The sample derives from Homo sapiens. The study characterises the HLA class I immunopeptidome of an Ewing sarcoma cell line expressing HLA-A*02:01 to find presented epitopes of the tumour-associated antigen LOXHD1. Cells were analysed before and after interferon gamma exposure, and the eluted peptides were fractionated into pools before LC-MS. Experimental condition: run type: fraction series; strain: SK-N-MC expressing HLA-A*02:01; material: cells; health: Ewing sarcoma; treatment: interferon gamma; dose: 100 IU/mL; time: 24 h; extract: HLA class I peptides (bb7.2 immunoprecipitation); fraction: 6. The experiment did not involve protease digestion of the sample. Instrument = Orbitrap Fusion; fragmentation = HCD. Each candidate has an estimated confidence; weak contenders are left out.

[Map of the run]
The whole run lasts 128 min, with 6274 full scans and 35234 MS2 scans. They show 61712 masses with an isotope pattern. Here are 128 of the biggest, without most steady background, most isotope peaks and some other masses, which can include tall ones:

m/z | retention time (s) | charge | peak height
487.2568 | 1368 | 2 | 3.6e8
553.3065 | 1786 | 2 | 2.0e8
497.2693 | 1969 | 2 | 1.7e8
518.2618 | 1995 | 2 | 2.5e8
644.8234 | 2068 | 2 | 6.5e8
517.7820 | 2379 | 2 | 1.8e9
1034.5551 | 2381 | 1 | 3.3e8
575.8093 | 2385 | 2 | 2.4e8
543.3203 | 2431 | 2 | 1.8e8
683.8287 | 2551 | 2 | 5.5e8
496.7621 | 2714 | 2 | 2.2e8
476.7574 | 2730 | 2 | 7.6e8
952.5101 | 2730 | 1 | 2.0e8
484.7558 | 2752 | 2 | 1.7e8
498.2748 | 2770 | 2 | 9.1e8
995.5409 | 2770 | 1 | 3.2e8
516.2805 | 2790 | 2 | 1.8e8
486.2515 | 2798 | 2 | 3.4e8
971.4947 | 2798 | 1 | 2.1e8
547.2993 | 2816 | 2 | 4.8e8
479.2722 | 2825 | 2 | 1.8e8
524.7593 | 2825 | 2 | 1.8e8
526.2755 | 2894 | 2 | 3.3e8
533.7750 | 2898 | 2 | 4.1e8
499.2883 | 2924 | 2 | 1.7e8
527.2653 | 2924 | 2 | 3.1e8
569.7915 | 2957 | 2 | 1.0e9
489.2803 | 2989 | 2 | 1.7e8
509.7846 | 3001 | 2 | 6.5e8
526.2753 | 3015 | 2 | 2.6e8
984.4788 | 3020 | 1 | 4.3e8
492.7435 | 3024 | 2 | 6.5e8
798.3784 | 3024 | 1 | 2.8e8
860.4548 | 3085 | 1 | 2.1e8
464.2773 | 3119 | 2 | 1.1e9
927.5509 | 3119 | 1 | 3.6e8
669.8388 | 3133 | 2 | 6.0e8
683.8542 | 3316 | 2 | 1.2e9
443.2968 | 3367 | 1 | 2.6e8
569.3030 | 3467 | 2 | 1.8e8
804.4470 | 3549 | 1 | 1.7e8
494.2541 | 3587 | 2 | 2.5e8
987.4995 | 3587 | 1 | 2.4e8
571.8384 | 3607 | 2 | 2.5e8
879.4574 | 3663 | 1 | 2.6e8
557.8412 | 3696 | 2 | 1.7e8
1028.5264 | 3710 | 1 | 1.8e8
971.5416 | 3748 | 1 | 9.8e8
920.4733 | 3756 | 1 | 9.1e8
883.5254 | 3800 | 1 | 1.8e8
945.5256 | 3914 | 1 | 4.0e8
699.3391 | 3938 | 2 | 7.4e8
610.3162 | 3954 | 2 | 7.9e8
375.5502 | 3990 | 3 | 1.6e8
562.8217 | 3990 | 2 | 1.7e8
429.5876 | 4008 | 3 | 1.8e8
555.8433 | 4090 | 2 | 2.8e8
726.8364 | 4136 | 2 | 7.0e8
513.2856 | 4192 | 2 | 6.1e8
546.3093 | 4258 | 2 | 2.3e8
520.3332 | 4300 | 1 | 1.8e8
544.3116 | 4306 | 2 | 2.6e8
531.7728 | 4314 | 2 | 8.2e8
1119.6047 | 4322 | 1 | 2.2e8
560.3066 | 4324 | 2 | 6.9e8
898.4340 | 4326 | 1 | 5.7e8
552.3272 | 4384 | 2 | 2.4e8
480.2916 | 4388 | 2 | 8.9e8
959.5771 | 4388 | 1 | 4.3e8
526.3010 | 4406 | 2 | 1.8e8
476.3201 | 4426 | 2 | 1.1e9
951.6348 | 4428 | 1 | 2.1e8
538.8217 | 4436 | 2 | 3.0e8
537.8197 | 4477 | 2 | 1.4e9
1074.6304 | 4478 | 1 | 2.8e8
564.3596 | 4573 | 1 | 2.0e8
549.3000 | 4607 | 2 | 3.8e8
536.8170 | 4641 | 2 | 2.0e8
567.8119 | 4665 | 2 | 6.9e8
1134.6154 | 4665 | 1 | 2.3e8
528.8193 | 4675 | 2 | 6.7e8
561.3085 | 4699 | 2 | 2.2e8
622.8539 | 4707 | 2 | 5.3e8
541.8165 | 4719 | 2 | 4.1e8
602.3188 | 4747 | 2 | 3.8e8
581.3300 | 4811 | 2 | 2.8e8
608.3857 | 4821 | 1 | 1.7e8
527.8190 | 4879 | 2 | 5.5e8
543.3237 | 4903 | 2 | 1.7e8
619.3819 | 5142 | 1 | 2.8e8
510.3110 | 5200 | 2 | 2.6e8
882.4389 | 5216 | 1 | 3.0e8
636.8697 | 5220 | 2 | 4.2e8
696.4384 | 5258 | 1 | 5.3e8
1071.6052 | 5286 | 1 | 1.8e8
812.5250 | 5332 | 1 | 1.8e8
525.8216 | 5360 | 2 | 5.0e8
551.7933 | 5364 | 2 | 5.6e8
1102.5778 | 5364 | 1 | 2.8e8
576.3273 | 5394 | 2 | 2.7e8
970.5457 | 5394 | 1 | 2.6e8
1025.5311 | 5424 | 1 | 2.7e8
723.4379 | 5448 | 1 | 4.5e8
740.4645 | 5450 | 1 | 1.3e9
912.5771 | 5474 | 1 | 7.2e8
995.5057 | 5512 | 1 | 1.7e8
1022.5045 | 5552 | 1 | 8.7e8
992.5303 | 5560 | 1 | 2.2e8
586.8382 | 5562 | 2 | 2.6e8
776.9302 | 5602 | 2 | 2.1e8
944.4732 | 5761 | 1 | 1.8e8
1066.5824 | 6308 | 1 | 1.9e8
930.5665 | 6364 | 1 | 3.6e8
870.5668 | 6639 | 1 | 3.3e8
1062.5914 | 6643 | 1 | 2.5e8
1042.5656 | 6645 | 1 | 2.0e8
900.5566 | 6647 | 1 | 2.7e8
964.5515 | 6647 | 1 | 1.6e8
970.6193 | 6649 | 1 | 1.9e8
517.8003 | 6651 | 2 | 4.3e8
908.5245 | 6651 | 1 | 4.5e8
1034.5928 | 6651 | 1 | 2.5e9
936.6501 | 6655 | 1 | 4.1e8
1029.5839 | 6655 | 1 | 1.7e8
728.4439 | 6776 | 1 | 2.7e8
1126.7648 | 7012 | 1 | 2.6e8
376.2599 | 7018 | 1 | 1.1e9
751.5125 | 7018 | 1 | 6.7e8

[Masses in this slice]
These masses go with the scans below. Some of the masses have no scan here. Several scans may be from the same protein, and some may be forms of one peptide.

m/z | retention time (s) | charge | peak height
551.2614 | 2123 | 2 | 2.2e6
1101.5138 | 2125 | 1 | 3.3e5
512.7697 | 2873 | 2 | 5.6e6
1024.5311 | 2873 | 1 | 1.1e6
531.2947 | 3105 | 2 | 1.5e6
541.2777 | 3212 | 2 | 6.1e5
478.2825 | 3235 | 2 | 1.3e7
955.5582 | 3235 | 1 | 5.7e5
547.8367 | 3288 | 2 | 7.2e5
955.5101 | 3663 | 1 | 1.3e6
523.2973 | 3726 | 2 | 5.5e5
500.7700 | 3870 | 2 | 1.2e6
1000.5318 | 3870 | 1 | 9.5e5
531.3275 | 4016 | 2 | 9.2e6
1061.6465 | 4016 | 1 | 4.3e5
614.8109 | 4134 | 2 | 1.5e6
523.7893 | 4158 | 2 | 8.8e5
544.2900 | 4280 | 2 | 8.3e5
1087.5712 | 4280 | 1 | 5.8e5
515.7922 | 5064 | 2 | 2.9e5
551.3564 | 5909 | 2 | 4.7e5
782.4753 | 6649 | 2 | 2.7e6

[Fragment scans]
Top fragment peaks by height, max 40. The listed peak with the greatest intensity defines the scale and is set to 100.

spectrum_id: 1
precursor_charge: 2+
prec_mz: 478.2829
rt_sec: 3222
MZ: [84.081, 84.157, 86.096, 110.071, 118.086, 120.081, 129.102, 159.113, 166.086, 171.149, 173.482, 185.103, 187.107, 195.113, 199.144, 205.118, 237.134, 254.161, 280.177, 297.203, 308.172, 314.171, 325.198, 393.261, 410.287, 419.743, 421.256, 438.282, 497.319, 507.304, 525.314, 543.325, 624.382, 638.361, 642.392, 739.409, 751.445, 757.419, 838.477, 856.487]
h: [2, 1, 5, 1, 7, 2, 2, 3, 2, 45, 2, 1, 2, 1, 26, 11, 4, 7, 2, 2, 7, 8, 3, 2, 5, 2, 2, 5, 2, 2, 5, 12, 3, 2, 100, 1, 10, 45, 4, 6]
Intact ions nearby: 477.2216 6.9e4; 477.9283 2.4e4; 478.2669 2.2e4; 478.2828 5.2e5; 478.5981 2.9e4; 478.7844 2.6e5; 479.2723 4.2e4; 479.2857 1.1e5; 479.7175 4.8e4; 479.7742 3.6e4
Likeliest peptide: VVDPRAISV
Est. probability: 0.99
Ions assigned: 118.09 is y1, 205.12 is y2, 642.39 is y6, 757.42 is y7, 856.49 is y8, 199.14 is b2, 314.17 is b3, 638.36 is b6, 751.45 is b7, 838.48 is b8, 419.74 is b8^2, 187.11 is y2-H2O, 624.38 is y6-H2O, 739.41 is y7-H2O, 171.15 is a2, 254.16 is internal PR, 325.20 is internal PRA, 438.28 is internal PRAI, 525.31 is internal PRAIS, 86.10 is imm. L/I

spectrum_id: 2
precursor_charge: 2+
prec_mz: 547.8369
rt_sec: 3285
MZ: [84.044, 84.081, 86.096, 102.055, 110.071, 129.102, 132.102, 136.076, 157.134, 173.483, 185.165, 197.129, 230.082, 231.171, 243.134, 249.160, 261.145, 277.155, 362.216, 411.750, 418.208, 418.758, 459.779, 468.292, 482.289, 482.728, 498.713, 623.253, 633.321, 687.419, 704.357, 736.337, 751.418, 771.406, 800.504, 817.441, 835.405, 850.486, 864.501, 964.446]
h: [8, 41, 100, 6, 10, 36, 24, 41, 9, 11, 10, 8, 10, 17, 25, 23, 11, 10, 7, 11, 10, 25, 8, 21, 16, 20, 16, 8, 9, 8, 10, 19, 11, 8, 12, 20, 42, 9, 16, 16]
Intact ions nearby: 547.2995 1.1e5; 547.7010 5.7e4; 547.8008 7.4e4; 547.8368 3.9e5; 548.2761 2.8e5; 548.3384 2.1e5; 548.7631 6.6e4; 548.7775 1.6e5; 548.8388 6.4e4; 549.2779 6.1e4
Likeliest peptide: KM[Oxidation]YKAIIVI
Est. probability: 0.90
Ions assigned: 132.10 is y1, 231.17 is y2, 751.42 is b6, 864.50 is b7, 482.29 is b8^2, 687.42 is b6-CH4SO, 800.50 is b7-CH4SO, 84.08 is imm. K-NH3, 86.10 is imm. L/I, 136.08 is imm. Y

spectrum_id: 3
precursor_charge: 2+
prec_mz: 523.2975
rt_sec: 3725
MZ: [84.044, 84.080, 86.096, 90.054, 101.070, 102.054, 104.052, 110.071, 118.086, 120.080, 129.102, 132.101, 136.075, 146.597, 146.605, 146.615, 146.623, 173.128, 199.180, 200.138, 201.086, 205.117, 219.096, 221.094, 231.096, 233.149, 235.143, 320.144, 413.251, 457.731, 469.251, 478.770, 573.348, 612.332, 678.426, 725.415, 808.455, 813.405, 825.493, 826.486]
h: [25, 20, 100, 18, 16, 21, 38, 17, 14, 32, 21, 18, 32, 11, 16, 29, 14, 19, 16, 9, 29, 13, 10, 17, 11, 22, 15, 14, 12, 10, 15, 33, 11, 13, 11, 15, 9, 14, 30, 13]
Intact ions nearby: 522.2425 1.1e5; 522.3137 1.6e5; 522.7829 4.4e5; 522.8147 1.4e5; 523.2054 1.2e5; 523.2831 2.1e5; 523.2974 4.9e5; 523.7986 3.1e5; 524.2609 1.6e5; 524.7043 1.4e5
Likeliest peptide: KLHSVLFMA
Est. probability: 0.90
Ions assigned: 90.05 is y1, 221.09 is y2, 678.43 is b6, 825.49 is b7, 413.25 is b7^2, 478.77 is b8^2, 84.08 is imm. K-NH3, 86.10 is imm. L/I, 104.05 is imm. M, 110.07 is imm. H, 120.08 is imm. F

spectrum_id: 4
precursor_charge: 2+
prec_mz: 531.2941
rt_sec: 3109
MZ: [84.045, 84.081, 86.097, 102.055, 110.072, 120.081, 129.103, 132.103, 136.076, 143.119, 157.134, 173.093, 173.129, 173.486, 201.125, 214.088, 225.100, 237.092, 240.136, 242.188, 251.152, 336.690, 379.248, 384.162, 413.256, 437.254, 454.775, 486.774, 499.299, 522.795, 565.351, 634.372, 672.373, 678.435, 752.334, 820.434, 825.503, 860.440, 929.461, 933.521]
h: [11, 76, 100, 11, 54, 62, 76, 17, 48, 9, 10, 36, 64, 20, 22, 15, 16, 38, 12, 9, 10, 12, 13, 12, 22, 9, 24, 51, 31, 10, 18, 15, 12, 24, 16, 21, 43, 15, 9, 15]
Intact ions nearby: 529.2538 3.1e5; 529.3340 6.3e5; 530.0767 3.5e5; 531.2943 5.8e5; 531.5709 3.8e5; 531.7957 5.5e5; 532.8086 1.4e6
Against scan 3, the neutral mass is about 15.99 Da heavier. Shared peaks include scan 3's b6, b7 and b7^2. Moved by the same mass, divided by the ion's charge: scan 3's b8^2 to 486.77, y2 to 237.09.
Likeliest peptide: KLHSVLFM[Oxidation]A
Est. probability: 0.99
Ions assigned: 237.09 is y2, 384.16 is y3, 242.19 is b2, 379.25 is b3, 565.35 is b5, 678.44 is b6, 825.50 is b7, 413.26 is b7^2, 486.77 is b8^2, 173.09 is y2-CH4SO, 499.30 is p-CH4SO^2, 225.10 is internal HS, 251.15 is internal LH, 437.25 is internal LHSV, 84.08 is imm. K-NH3, 86.10 is imm. L/I, 110.07 is imm. H, 120.08 is imm. F

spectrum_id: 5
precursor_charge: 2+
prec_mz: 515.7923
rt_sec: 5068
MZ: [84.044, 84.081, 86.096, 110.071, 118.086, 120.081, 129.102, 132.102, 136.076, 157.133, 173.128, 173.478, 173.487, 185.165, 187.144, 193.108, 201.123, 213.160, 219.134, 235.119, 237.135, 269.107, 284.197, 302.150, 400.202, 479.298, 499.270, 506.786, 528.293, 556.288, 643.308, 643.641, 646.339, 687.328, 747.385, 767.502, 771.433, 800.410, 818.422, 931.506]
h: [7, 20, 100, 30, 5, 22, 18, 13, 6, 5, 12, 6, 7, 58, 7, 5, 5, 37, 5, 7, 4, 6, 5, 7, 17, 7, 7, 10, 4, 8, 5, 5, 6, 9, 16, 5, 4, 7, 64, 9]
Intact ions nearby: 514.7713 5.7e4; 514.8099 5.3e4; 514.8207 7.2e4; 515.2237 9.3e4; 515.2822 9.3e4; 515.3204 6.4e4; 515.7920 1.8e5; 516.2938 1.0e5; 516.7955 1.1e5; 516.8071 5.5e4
Likeliest peptide: VLATFVHML
Est. probability: 0.99
Ions assigned: 132.10 is y1, 400.20 is y3, 499.27 is y4, 646.34 is y5, 747.39 is y6, 818.42 is y7, 931.51 is y8, 213.16 is b2, 284.20 is b3, 800.41 is y7-H2O, 185.17 is a2, 506.79 is p-H2O^2, 237.14 is internal VH, 269.11 is internal HM, 86.10 is imm. L/I, 110.07 is imm. H, 120.08 is imm. F

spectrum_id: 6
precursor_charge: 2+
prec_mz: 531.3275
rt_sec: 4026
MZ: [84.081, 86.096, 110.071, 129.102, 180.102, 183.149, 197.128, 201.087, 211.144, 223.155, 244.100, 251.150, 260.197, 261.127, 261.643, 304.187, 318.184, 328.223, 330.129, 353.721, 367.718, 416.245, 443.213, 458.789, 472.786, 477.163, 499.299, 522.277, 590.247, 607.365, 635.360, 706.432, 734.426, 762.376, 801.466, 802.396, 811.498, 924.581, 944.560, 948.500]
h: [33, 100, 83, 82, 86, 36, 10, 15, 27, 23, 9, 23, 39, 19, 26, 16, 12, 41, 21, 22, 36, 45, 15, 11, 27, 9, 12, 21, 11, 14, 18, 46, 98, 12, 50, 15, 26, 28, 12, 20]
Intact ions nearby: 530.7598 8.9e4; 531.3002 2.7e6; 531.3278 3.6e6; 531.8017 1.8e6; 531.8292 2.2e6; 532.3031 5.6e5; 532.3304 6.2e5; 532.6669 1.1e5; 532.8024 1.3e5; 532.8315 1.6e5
Likeliest peptide: HLDRLVPLV
Est. probability: 0.99
Ions assigned: 328.22 is y3, 811.50 is y7, 924.58 is y8, 251.15 is b2, 522.28 is b4, 261.64 is b4^2, 635.36 is b5, 318.18 is b5^2, 734.43 is b6, 367.72 is b6^2, 416.25 is b7^2, 944.56 is b8, 472.79 is b8^2, 223.16 is a2, 607.37 is a5, 706.43 is a6, 183.15 is internal PL-CO, 197.13 is internal VP, 211.14 is internal PL, 86.10 is imm. L/I, 110.07 is imm. H
Probable co-eluting peptide: IM[Oxidation]AEELVKL (2+, m/z 531.30): 260.20 is y2, 261.13 is b2, 590.25 is b5, 801.47 is y7, 802.40 is b7, 948.50 is y8

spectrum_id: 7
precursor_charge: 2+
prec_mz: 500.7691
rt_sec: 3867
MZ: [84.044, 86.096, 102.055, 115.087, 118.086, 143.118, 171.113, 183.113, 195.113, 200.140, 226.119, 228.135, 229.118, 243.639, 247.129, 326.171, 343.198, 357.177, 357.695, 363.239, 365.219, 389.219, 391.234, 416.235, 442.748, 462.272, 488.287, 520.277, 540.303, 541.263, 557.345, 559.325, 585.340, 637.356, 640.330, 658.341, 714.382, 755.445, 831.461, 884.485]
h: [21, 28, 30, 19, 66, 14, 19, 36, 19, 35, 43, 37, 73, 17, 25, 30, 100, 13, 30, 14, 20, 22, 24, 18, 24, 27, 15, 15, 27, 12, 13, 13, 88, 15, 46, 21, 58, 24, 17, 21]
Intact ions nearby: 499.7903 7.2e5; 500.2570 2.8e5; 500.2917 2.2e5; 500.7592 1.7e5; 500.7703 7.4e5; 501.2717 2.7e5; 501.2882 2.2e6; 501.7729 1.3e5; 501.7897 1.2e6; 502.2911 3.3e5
Likeliest peptide: NLETTVPQV
Est. probability: 0.99
Ions assigned: 118.09 is y1, 343.20 is y3, 228.14 is b2, 357.18 is b3, 658.34 is b6, 229.12 is y2-NH3, 326.17 is y3-NH3, 541.26 is b5-H2O, 640.33 is b6-H2O, 200.14 is a2, 84.04 is imm. E-H2O, 86.10 is imm. L/I, 102.06 is imm. E
Probable co-eluting peptide: VAPPPPPVEV (2+, m/z 501.29): 171.11 is b2, 247.13 is y2, 365.22 is b4, 462.27 is b5, 540.30 is y5, 559.33 is b6, 637.36 is y6, 755.45 is b8, 831.46 is y8, 884.49 is b9

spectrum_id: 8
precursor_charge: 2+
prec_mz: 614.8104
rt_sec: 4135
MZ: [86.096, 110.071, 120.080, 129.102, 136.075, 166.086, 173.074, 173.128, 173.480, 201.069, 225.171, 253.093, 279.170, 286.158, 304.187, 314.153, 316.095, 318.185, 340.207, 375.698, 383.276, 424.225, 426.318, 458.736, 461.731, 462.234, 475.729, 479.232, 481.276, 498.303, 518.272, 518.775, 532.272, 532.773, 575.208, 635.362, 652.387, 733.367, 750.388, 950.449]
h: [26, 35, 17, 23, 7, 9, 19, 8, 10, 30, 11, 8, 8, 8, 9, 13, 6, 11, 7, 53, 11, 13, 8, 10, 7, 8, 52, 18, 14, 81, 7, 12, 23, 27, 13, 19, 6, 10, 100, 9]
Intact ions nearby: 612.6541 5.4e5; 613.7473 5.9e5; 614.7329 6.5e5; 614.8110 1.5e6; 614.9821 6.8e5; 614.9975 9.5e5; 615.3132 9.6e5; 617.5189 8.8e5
Likeliest peptide: RLIDHDPCLF
Est. probability: 0.99
Ions assigned: 166.09 is y1, 279.17 is y2, 479.23 is y4, 383.28 is b3, 498.30 is b4, 635.36 is b5, 318.19 is b5^2, 750.39 is b6, 375.70 is b6^2, 424.23 is b7^2, 950.45 is b8, 475.73 is b8^2, 532.27 is b9^2, 481.28 is b4-NH3, 733.37 is b6-NH3, 173.07 is internal PC-CO, 201.07 is internal PC, 253.09 is internal DH, 314.15 is internal PCL, 316.10 is internal DPC, 86.10 is imm. L/I, 110.07 is imm. H, 120.08 is imm. F, 532.77 is b9^2+i

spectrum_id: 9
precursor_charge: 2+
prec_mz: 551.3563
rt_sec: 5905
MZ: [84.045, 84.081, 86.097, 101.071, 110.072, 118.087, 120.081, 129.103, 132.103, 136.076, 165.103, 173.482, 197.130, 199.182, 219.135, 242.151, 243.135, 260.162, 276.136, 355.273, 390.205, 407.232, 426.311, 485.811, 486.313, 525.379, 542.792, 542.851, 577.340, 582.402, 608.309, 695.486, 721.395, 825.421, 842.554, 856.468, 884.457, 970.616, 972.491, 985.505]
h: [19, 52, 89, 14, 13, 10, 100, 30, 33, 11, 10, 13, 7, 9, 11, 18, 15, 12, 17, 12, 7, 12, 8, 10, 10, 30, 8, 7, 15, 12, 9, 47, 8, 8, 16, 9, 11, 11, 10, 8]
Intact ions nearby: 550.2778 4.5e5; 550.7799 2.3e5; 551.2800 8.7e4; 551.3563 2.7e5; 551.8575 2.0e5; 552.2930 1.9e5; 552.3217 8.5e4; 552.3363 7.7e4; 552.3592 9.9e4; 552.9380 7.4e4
Likeliest peptide: KLIAVGIFQL
Est. probability: 0.99
Ions assigned: 132.10 is y1, 260.16 is y2, 407.23 is y3, 577.34 is y5, 355.27 is b3, 426.31 is b4, 525.38 is b5, 582.40 is b6, 695.49 is b7, 842.55 is b8, 970.62 is b9, 485.81 is b9^2, 242.15 is y2-H2O, 243.14 is y2-NH3, 390.21 is y3-NH3, 542.85 is p-NH3^2, 276.14 is internal FQ, 84.05 is imm. Q-NH3, 84.08 is imm. K-NH3, 86.10 is imm. L/I, 101.07 is imm. Q, 120.08 is imm. F, 486.31 is b9^2+i

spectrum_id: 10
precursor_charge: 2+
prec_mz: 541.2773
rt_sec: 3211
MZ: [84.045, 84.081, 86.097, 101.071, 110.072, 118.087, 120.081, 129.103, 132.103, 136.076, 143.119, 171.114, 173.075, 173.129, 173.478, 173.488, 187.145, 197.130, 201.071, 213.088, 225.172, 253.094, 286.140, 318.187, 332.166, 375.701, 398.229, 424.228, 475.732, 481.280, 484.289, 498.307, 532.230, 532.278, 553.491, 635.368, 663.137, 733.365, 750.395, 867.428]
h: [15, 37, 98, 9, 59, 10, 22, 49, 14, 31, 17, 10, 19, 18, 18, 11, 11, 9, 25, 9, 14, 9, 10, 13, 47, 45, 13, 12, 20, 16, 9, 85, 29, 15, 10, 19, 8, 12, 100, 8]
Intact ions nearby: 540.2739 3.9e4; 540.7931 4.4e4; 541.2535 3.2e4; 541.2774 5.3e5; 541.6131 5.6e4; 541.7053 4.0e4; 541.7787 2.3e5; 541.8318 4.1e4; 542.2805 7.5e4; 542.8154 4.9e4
Compared with scan 8, the neutral mass is about 147.07 Da lighter. The peaks in common include that scan's b4, b5, b5^2, b6, b6^2, b7^2 and b8^2. Moved by the same mass: scan 8's y2 to 132.10 (y1 here), y4 to 332.17 (y3 here).
Likeliest peptide: RLIDHDPCL
Est. probability: 0.99
Ions assigned: 132.10 is y1, 332.17 is y3, 498.31 is b4, 635.37 is b5, 318.19 is b5^2, 750.40 is b6, 375.70 is b6^2, 424.23 is b7^2, 475.73 is b8^2, 481.28 is b4-NH3, 733.37 is b6-NH3, 532.28 is p-H2O^2, 173.08 is internal PC-CO, 201.07 is internal PC, 213.09 is internal DP, 253.09 is internal DH, 86.10 is imm. L/I, 110.07 is imm. H

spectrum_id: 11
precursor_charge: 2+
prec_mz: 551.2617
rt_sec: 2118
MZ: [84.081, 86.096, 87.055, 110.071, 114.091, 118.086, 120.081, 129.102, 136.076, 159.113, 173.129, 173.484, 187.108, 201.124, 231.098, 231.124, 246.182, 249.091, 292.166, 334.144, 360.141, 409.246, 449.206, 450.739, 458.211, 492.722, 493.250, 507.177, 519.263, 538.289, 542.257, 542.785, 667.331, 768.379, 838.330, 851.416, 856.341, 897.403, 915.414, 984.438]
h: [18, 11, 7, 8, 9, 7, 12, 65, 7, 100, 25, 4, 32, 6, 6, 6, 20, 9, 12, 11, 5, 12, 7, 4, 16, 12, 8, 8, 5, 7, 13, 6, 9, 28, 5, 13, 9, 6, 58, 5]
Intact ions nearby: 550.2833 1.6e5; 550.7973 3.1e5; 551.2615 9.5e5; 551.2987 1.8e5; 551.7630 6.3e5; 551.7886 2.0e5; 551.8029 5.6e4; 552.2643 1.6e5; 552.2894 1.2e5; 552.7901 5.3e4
Likeliest peptide: SVM[Oxidation]TEEYKV
Est. probability: 0.99
Ions assigned: 118.09 is y1, 246.18 is y2, 409.25 is y3, 538.29 is y4, 667.33 is y5, 768.38 is y6, 915.41 is y7, 458.21 is y7^2, 187.11 is b2, 334.14 is b3, 856.34 is b7, 984.44 is b8, 492.72 is b8^2, 851.42 is y7-CH4SO, 897.40 is y7-H2O, 449.21 is y7-H2O^2, 838.33 is b7-H2O, 159.11 is a2, 519.26 is p-CH4SO^2, 542.26 is p-H2O^2, 231.10 is internal TE, 249.09 is internal M[Oxidation]T, 292.17 is internal YK, 360.14 is internal TEE, 507.18 is internal M[Oxidation]TEE, 84.08 is imm. K-NH3, 136.08 is imm. Y

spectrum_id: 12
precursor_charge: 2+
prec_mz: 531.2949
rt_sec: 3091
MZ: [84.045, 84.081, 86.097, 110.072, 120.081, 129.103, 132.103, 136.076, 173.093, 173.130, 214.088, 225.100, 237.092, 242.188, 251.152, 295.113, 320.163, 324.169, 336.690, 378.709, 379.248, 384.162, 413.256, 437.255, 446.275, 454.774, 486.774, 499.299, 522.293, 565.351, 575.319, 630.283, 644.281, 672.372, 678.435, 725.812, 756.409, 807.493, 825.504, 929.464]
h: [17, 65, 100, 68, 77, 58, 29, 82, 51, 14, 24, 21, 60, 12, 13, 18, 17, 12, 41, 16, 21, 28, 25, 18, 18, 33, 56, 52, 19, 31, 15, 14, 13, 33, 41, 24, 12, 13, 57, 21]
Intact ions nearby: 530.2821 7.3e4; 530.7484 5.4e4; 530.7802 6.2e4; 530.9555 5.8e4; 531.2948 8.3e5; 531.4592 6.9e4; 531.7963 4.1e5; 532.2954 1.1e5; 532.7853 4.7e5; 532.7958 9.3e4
Same precursor as scan 4 and at about the same time. Shared peaks include scan 4's b3, b5, b6, b7, b7^2, b8^2, y2 and y3.
Likeliest peptide: KLHSVLFM[Oxidation]A
Est. probability: 0.99
Ions assigned: 237.09 is y2, 384.16 is y3, 242.19 is b2, 379.25 is b3, 565.35 is b5, 678.44 is b6, 825.50 is b7, 413.26 is b7^2, 486.77 is b8^2, 173.09 is y2-CH4SO, 320.16 is y3-CH4SO, 756.41 is y7-CH4SO, 807.49 is b7-H2O, 499.30 is p-CH4SO^2, 522.29 is p-H2O^2, 225.10 is internal HS, 251.15 is internal LH, 295.11 is internal FM[Oxidation], 324.17 is internal HSV, 437.26 is internal LHSV, 84.08 is imm. K-NH3, 86.10 is imm. L/I, 110.07 is imm. H, 120.08 is imm. F

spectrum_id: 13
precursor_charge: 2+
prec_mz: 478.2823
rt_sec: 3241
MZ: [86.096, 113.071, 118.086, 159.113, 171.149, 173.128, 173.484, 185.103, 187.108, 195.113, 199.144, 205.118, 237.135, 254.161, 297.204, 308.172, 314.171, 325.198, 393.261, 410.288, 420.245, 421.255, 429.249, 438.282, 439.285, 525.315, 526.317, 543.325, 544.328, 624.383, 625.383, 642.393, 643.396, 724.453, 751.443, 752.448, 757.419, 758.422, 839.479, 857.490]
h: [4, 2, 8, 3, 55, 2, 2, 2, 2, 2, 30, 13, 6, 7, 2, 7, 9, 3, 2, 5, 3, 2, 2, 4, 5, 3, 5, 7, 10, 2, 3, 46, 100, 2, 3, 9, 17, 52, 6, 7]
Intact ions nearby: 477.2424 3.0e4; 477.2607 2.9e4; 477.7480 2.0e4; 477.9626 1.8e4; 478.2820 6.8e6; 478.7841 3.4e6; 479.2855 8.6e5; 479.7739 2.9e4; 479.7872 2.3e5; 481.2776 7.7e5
The same precursor as scan 1 and at about the same time. Recurring here: scan 1's b2, b3, b7, y1, y2, y6 and y7.
Likeliest peptide: VVDPRAISV
Est. probability: 0.99
Ions assigned: 118.09 is y1, 205.12 is y2, 642.39 is y6, 757.42 is y7, 199.14 is b2, 314.17 is b3, 751.44 is b7, 187.11 is y2-H2O, 624.38 is y6-H2O, 171.15 is a2, 254.16 is internal PR, 325.20 is internal PRA, 438.28 is internal PRAI, 525.32 is internal PRAIS, 86.10 is imm. L/I

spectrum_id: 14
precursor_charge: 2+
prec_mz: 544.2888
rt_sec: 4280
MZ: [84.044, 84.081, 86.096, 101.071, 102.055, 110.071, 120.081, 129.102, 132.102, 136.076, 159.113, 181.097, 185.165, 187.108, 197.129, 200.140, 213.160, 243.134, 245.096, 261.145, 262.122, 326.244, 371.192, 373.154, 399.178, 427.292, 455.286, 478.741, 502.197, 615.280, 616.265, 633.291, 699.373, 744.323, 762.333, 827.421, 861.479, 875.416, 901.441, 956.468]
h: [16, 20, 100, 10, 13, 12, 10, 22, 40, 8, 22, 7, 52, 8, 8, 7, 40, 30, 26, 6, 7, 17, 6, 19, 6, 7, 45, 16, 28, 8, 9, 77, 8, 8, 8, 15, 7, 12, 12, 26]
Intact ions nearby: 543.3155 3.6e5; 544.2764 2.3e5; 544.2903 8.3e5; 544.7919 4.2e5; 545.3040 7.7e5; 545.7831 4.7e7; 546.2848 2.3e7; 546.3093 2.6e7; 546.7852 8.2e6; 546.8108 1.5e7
Likeliest peptide: VILEPM[Oxidation]QEL
Est. probability: 0.99
Ions assigned: 132.10 is y1, 261.15 is y2, 633.29 is y5, 762.33 is y6, 875.42 is y7, 213.16 is b2, 326.24 is b3, 455.29 is b4, 699.37 is b6, 956.47 is b8, 243.13 is y2-H2O, 371.19 is y3-H2O, 615.28 is y5-H2O, 616.27 is y5-NH3, 744.32 is y6-H2O, 185.17 is a2, 427.29 is a4, 245.10 is internal PM[Oxidation], 373.15 is internal PM[Oxidation]Q, 502.20 is internal EPM[Oxidation]Q, 84.04 is imm. E-H2O, 86.10 is imm. L/I, 101.07 is imm. Q, 102.06 is imm. E

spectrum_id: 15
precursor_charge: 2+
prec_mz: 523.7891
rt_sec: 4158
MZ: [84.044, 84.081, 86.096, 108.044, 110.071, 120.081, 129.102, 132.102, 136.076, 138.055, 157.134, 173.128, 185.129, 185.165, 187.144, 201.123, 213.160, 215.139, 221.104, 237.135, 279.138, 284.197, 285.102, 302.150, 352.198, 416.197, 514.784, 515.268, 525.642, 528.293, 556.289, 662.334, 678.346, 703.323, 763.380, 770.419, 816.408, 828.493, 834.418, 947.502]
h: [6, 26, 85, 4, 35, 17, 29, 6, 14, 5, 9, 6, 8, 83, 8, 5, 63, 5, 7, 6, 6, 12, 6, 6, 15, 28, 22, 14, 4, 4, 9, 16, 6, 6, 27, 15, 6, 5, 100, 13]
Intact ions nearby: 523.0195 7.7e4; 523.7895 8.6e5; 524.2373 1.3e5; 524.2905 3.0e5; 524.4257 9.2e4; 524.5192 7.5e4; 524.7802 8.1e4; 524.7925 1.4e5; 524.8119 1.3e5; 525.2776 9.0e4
Compared with scan 5, this peptide measures about 15.99 Da heavier. Recurring here: that scan's b2, b3 and y1. Moved by the same mass: that scan's y3 to 416.20, y4 to 515.27, y5 to 662.33, y6 to 763.38, y7 to 834.42.
Likeliest peptide: VLATFVHM[Oxidation]L
Est. probability: 0.99
Ions assigned: 132.10 is y1, 279.14 is y2, 416.20 is y3, 515.27 is y4, 662.33 is y5, 763.38 is y6, 834.42 is y7, 947.50 is y8, 213.16 is b2, 284.20 is b3, 215.14 is y2-CH4SO, 352.20 is y3-CH4SO, 770.42 is y7-CH4SO, 816.41 is y7-H2O, 185.17 is a2, 514.78 is p-H2O^2, 157.13 is internal LA-CO, 185.13 is internal LA, 237.14 is internal VH, 285.10 is internal HM[Oxidation], 86.10 is imm. L/I, 110.07 is imm. H, 120.08 is imm. F

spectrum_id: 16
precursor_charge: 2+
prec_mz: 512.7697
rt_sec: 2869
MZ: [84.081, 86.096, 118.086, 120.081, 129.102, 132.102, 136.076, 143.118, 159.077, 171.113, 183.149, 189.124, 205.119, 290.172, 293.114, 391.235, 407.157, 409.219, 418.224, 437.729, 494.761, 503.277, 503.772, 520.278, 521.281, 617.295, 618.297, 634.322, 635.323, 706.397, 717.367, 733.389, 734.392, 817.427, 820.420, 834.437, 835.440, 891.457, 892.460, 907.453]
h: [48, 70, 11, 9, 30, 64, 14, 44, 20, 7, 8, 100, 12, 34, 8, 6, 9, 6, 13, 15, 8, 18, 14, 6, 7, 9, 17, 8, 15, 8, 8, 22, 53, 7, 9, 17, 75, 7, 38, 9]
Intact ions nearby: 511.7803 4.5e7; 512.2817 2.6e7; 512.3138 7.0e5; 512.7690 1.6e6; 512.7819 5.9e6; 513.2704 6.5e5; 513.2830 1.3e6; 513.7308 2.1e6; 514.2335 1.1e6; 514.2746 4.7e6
Likeliest peptide: IFTASNVSSV
Est. probability: 0.85
Ions assigned: 118.09 is y1, 205.12 is y2, 520.28 is b5, 634.32 is b6, 733.39 is b7, 820.42 is b8, 907.45 is b9, 617.30 is b6-NH3, 86.10 is imm. L/I, 120.08 is imm. F
Probable co-eluting peptide: KVYENVTGL (2+, m/z 511.78): 132.10 is y1, 189.12 is y2, 290.17 is y3, 391.24 is b3, 834.44 is b7, 891.46 is b8

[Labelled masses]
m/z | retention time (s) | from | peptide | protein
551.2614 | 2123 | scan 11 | SVM[Oxidation]TEEYKV | FUBP1
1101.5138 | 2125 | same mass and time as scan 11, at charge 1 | SVM[Oxidation]TEEYKV | FUBP1
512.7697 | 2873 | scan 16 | IFTASNVSSV | -
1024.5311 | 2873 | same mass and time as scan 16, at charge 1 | IFTASNVSSV | -
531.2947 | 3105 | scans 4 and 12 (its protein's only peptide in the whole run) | KLHSVLFM[Oxidation]A | COG1 (rests on one peptide)
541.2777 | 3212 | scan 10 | RLIDHDPCL | ASPM
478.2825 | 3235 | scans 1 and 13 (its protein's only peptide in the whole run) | VVDPRAISV | UBE2V1 (rests on one peptide)
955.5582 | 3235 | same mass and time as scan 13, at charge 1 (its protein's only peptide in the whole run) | VVDPRAISV | UBE2V1 (rests on one peptide)
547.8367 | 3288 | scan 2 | KM[Oxidation]YKAIIVI | ASPM
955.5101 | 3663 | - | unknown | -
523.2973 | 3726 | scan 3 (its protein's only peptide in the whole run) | KLHSVLFMA | COG1 (rests on one peptide)
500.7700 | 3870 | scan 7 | NLETTVPQV | ATAT1
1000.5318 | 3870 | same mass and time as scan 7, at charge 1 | NLETTVPQV | ATAT1
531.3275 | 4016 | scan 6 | HLDRLVPLV | CAND2
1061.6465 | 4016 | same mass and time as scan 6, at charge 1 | HLDRLVPLV | CAND2
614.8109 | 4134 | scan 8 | RLIDHDPCLF | ASPM
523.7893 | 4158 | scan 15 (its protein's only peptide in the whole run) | VLATFVHM[Oxidation]L | SHPK (rests on one peptide)
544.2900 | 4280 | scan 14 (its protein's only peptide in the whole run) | VILEPM[Oxidation]QEL | LDB2 (or a close relative) (rests on one peptide)
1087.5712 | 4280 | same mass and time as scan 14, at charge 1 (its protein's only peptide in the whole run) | VILEPM[Oxidation]QEL | LDB2 (or a close relative) (rests on one peptide)
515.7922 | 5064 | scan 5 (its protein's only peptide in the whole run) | VLATFVHML | SHPK (rests on one peptide)
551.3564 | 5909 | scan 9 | KLIAVGIFQL | PANX1
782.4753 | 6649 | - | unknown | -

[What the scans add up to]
- Scans 2, 8 and 10: 3 peptides of Abnormal spindle-like microcephaly-associated protein (ASPM, Q8IZT6). These scans cover residues 904-913 and 1773-1781 of its 3477 residues.